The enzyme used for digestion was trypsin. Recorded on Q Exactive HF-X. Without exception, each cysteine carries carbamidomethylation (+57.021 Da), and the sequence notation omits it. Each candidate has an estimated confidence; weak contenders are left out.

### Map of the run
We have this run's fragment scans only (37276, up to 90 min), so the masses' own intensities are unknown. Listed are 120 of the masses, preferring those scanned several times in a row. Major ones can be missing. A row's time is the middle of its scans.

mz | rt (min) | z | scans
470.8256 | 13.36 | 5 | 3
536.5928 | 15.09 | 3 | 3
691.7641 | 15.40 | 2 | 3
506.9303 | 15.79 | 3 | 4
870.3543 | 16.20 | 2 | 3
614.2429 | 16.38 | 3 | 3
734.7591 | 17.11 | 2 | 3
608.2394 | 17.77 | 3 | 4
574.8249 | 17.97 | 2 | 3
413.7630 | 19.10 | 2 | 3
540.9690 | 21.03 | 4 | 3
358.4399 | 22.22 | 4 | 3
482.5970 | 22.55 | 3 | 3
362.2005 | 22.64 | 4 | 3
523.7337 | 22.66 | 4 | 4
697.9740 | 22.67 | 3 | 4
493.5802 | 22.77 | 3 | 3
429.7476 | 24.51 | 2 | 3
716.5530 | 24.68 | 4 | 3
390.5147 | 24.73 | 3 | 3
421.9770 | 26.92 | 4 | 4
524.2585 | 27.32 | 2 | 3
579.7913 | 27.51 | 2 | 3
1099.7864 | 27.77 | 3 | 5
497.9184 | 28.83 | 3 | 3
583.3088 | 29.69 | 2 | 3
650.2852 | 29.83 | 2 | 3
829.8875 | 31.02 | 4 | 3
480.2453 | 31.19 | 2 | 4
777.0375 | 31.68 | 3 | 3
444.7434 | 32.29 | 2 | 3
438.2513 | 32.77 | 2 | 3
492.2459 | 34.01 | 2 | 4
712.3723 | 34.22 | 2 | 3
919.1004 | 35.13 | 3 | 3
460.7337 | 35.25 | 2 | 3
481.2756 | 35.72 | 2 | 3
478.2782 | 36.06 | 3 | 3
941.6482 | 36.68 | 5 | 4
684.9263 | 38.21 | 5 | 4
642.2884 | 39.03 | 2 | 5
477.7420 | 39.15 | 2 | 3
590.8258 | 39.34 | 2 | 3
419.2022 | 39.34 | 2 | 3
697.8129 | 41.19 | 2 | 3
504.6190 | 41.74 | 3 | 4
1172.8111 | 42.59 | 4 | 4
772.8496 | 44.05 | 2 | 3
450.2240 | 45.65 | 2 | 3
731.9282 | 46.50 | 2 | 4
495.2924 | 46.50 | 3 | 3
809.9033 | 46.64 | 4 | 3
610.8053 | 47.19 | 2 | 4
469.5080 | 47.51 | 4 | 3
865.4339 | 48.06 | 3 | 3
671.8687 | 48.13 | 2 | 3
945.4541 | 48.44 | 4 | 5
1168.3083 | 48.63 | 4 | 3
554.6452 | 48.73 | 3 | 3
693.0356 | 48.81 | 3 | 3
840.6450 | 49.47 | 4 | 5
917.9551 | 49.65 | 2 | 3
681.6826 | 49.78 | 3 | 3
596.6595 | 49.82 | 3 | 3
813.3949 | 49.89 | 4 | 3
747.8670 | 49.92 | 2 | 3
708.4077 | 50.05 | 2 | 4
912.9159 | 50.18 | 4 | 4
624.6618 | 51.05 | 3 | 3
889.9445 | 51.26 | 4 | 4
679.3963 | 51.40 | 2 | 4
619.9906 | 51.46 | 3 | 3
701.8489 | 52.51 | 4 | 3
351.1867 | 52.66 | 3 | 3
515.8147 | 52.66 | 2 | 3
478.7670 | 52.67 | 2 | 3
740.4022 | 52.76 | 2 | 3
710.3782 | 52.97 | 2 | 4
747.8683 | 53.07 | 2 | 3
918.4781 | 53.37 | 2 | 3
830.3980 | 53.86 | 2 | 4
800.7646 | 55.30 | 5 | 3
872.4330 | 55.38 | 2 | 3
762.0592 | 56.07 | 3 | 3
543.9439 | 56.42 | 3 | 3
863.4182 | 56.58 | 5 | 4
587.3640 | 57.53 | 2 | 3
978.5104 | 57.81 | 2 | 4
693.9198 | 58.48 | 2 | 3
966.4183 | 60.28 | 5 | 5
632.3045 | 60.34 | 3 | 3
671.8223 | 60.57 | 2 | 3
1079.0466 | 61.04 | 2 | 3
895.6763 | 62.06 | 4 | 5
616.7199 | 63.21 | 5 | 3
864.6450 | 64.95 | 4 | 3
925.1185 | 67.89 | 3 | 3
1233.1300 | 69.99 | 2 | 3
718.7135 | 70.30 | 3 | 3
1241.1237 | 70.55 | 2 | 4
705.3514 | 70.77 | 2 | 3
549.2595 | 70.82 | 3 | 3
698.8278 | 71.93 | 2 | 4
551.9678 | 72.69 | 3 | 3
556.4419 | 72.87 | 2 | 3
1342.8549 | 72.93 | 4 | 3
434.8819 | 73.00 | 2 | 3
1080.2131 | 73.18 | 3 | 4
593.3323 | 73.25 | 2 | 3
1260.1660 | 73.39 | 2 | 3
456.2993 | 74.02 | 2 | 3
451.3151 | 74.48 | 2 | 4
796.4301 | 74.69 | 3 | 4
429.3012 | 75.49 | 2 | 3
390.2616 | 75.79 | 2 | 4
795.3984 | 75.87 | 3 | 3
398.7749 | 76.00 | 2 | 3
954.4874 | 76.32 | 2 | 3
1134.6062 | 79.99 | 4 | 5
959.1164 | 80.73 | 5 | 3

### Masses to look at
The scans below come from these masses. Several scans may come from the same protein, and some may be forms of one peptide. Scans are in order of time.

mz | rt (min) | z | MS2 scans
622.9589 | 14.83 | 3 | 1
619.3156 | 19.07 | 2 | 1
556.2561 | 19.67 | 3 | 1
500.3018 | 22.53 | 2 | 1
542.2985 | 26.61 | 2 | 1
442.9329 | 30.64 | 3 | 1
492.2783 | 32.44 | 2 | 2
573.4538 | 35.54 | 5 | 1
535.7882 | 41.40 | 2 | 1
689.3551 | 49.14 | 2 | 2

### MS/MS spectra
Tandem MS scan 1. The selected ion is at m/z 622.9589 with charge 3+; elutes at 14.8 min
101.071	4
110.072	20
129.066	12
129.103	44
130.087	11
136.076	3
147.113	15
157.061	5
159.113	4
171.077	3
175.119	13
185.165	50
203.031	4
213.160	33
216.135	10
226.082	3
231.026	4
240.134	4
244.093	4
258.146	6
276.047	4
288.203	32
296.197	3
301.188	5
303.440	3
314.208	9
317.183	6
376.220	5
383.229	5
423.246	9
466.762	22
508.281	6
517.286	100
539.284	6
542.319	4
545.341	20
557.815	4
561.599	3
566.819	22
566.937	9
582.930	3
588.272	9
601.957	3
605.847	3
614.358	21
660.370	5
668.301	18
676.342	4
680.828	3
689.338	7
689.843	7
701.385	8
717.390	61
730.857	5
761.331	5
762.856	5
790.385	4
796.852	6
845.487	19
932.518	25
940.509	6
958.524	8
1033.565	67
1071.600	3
Peak assignments: 147.11 y1 +K; 376.22 y3 +TQ; 539.28 y4 +Y; 676.34 y5 +H; 790.39 y6 +N; 689.34 y11^2; 796.85 b13^2; 129.10 y1-H2O; 130.09 y1-NH3; 258.15 y2-NH3; 680.83 y11-NH3^2; 101.07 immonium Q; 110.07 immonium H; 136.08 immonium Y; 689.84 y11^2 isotope
Candidate peptides:
- CVVMHEALHNHYTQK [good]

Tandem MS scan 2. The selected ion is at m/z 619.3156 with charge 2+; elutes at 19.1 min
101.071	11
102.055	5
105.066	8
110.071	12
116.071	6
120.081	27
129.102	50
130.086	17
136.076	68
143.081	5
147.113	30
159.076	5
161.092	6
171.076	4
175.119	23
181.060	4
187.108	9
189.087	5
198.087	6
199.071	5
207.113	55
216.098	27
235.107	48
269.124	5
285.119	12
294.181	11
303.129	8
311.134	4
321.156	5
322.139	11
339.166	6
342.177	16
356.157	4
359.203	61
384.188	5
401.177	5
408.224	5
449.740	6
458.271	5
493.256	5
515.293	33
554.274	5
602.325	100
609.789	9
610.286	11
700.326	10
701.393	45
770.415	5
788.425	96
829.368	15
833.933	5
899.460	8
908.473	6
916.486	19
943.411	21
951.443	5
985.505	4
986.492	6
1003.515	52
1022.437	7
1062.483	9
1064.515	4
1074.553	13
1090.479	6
Peak assignments: 175.12 y1 +R; 701.39 y6; 788.43 y7 +S; 916.49 y8 +Q; 1003.52 y9 +S; 1074.55 y10 +A; 235.11 b2 +YA; 322.14 b3 +S; 770.42 y7-H2O; 899.46 y8-NH3; 449.74 y8-H2O^2; 985.51 y9-H2O; 986.49 y9-NH3; 493.26 y9-H2O^2; 207.11 a2; 159.08 internal-AS; 161.09 internal-ST-CO; 171.08 internal-ST-H2O; 189.09 internal-ST; 198.09 internal-SQ-H2O; 216.10 internal-SQ; 285.12 internal-SQS-H2O; 303.13 internal-SQS; 101.07 immonium Q; 136.08 immonium Y
Candidate peptides:
- YASQSLQSTPR [firm]

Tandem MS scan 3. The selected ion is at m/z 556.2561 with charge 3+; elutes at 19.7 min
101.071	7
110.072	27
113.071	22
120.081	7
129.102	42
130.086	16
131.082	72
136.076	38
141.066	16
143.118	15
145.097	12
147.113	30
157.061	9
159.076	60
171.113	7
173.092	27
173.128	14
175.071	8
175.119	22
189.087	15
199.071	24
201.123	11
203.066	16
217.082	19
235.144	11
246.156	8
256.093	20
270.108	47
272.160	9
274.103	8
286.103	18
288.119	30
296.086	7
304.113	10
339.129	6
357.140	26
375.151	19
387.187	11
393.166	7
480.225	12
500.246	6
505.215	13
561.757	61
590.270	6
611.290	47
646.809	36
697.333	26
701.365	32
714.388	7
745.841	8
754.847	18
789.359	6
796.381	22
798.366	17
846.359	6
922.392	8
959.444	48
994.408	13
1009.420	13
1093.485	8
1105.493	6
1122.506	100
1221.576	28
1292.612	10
Peak assignments: 175.12 y1 +R; 1122.51 y8; 561.76 y8^2; 590.27 y9^2 +G; 754.85 y12^2 +LDT; 159.08 b2 +TG; 272.16 b3 +L; 387.19 b4 +D; 745.84 y12-H2O^2; 141.07 b2-H2O; 131.08 a2; 256.09 internal-DTG-H2O; 270.11 internal-TGE-H2O; 274.10 internal-DTG; 288.12 internal-TGE; 120.08 immonium F; 136.08 immonium Y
Candidate peptides:
- TGLDTGEYFCGYKR [speculative]
- TGLDTGYEFCGYKR [speculative]

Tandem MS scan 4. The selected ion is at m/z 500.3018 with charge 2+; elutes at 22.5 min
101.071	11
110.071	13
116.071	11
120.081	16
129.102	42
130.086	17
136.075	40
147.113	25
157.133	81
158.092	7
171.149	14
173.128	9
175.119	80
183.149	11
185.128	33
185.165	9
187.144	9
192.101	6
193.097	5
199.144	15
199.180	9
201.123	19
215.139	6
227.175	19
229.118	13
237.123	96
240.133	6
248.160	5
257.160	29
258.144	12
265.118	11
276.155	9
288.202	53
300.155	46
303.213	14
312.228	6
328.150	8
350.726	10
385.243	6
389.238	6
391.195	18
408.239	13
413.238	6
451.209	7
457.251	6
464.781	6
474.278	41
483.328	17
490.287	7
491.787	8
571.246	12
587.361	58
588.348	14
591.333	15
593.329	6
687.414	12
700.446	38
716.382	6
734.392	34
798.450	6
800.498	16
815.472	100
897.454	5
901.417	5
Peak assignments: 175.12 y1 +R; 474.28 y4 +NKG; 587.36 y5 +I; 700.45 y6 +L; 350.73 y6^2; 815.47 y7 +D; 408.24 y7^2; 464.78 y8^2 +L; 185.13 b2 +AL; 300.16 b3 +D; 413.24 b4 +L; 158.09 y1-NH3; 457.25 y4-NH3; 798.45 y7-NH3; 157.13 a2; 385.24 a4; 491.79 precursor-NH3^2; 199.18 internal-LI-CO; 201.12 internal-LD-CO; 227.18 internal-LI; 229.12 internal-LD
Candidate peptides:
- ALDLINKGR [firm]

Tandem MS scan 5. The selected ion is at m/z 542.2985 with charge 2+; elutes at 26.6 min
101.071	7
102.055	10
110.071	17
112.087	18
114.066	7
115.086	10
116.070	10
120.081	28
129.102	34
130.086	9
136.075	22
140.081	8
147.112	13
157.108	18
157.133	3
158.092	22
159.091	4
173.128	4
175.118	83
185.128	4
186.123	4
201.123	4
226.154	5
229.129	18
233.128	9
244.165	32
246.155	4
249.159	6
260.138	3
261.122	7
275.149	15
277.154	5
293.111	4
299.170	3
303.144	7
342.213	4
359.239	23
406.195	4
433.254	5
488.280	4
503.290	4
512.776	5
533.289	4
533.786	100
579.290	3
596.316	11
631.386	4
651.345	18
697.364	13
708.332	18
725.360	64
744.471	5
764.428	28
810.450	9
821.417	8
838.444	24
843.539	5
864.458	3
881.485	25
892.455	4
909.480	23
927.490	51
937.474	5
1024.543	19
Peak assignments: 175.12 y1 +R; 246.16 y2 +A; 359.24 y3 +I; 488.28 y4 +E; 651.35 y5 +Y; 764.43 y6 +I; 927.49 y7 +Y; 433.25 b3 +RYI; 596.32 b4 +Y; 725.36 b5 +E; 838.44 b6 +I; 909.48 b7 +A; 157.11 y1-H2O; 158.09 y1-NH3; 229.13 y2-NH3; 342.21 y3-NH3; 303.14 b2-NH3; 579.29 b4-NH3; 708.33 b5-NH3; 821.42 b6-NH3; 892.46 b7-NH3; 697.36 a5; 810.45 a6; 881.49 a7; 533.29 precursor-H2O^2; 533.79 precursor-NH3^2; 157.13 internal-IA-CO; 185.13 internal-IA; 249.16 internal-YI-CO; 277.15 internal-YI; 293.11 internal-YE; 406.20 internal-IYE; 102.06 immonium E; 112.09 immonium R-NH3; 136.08 immonium Y
Candidate peptides:
- RYIYEIAR [firm]

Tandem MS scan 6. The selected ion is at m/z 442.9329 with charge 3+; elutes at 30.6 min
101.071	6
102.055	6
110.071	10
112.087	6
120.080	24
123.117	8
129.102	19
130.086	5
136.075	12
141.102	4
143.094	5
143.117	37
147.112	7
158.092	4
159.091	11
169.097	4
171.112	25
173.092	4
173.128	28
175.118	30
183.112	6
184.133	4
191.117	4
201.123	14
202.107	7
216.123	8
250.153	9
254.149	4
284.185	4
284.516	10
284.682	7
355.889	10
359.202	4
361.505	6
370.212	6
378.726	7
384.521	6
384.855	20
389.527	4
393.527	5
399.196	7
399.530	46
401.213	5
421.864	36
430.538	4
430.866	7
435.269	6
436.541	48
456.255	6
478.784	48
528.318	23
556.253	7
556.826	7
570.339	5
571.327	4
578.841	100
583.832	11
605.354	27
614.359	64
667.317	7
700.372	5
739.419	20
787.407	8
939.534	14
Peak assignments: 175.12 y1 +R; 250.15 y4^2 +QVP; 378.73 y7^2 +AVS; 435.27 y8^2 +L; 201.12 b2 +TV; 478.78 b9^2; 528.32 b10^2 +V; 158.09 y1-NH3; 739.42 y7-NH3; 370.21 y7-NH3^2; 183.11 b2-H2O; 939.53 b9-NH3; 173.13 a2; 101.07 immonium Q; 112.09 immonium R-NH3
Candidate peptides:
- TVTRLAVSQVPR [fair]
- VALSSIQPRLDK [speculative]

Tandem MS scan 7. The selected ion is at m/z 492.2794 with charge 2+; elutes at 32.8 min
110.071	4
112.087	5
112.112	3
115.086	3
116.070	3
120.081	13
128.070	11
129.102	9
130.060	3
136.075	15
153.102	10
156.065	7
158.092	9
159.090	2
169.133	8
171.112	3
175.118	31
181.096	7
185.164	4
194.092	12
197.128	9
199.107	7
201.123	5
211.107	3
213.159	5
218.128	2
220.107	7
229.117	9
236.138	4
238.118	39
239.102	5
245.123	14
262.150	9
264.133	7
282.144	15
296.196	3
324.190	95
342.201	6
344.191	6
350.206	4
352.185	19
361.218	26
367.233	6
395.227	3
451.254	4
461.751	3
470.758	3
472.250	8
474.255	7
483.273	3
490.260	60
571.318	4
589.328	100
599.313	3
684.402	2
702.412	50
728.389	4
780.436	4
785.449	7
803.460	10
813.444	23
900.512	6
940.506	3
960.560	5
Peak assignments: 589.33 y5; 702.41 y6 +L; 803.46 y7 +T; 900.51 y8 +P; 181.10 b2 +T[-18.0106]P; 282.14 b3 +T; 395.23 b4 +L; 129.10 y1-H2O; 571.32 y5-H2O; 684.40 y6-H2O; 785.45 y7-H2O; 264.13 b3-H2O; 153.10 a2; 367.23 a4; 483.27 precursor-H2O^2
Candidate peptides:
- T[-18.0106]PTLEKQGK [good]

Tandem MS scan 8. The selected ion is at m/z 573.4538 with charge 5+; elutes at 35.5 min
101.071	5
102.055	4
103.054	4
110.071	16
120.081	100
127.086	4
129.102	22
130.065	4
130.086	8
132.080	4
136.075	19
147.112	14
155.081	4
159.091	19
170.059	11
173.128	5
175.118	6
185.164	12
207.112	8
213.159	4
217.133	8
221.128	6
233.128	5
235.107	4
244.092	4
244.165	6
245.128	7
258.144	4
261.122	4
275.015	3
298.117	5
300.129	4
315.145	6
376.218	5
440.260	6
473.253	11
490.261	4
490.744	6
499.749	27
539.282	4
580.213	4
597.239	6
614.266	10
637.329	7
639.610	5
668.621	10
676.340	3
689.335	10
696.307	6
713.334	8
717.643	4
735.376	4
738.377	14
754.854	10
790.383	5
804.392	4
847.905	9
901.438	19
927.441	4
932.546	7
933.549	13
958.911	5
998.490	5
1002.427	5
Compared with scan 1, the neutral mass is about 996.38 Da heavier. Recurring here: that scan's y1, y3, y4, y5, y6 and y11^2.
Peak assignments: 147.11 y1 +K; 376.22 y3 +TQ; 539.28 y4 +Y; 676.34 y5 +H; 790.38 y6 +N; 927.44 y7 +H; 689.34 y11^2; 315.15 b2 +WQ; 129.10 y1-H2O; 130.09 y1-NH3; 258.14 y2-NH3; 298.12 b2-NH3; 101.07 immonium Q; 102.06 immonium E; 110.07 immonium H; 136.08 immonium Y; 159.09 immonium W
Candidate peptides:
- WQEGDTYTCVVM[+15.9949]HEALHNHYTQK [fair]
- W[+15.9949]QEGDTYTCVVMHEALHNHYTQK [speculative]

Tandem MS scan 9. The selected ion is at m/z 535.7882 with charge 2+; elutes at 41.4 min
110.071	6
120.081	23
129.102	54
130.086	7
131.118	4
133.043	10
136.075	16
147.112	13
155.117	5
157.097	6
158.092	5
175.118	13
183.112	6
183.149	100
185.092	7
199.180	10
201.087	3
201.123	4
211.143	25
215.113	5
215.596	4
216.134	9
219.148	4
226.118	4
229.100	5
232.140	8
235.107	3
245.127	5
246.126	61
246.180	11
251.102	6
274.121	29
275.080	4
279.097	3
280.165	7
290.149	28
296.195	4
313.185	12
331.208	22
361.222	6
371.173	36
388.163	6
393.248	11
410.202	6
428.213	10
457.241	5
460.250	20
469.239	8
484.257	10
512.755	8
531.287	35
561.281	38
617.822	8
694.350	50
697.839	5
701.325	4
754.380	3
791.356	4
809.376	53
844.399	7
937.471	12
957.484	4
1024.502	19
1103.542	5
Peak assignments: 147.11 y1 +K; 457.24 y3 +YF; 844.40 y6 +NCL; 957.48 y7 +L; 129.10 y1-H2O; 130.09 y1-NH3; 199.18 a2; 120.08 immonium F; 133.04 immonium C(cam); 136.08 immonium Y
Candidate peptides:
- LLNCLYFK [speculative]
- ILNCIYFK [speculative]
Source protein: Heparin cofactor 2 (SERPIND1, P05546), if the peptide is right

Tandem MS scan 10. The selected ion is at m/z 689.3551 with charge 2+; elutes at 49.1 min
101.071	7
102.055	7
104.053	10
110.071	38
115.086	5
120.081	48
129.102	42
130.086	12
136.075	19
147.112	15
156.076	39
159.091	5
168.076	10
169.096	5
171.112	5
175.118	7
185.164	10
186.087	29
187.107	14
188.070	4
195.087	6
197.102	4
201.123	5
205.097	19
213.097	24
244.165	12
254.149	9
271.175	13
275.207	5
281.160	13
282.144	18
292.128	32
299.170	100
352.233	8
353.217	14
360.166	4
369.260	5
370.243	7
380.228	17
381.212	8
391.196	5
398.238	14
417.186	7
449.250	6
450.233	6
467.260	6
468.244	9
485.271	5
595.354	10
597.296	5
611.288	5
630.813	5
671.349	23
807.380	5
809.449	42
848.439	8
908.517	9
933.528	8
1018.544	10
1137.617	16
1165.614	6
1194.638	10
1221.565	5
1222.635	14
Peak assignments: 156.08 y1 +H; 213.10 y2 +G; 360.17 y3 +F; 417.19 y4 +G; 807.38 y7 +YNL; 848.44 b7; 1018.54 b9 +LG; 1165.61 b10 +F; 1222.64 b11 +G; 195.09 y2-H2O; 197.10 b2-NH3; 1137.62 a10; 1194.64 a11; 391.20 internal-LYN; 110.07 immonium H; 120.08 immonium F; 136.08 immonium Y
Candidate peptides:
- GRFPLYNLGFGH [firm]
Source protein: Inter-alpha-trypsin inhibitor heavy chain H1 (ITIH1, P19827)

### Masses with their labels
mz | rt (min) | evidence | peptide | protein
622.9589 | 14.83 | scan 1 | CVVMHEALHNHYTQK | -
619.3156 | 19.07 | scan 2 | YASQSLQSTPR | -
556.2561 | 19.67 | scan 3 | TGLDTGEYFCGYKR (only a guess) | -
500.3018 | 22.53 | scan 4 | ALDLINKGR | -
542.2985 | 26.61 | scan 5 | RYIYEIAR | -
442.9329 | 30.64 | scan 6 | TVTRLAVSQVPR (uncertain) | -
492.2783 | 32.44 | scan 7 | T[-18.0106]PTLEKQGK | -
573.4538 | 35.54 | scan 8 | WQEGDTYTCVVM[+15.9949]HEALHNHYTQK (site uncertain) | -
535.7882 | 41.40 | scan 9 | LLNCLYFK (only a guess) | SERPIND1, if the peptide is right
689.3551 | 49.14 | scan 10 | GRFPLYNLGFGH | ITIH1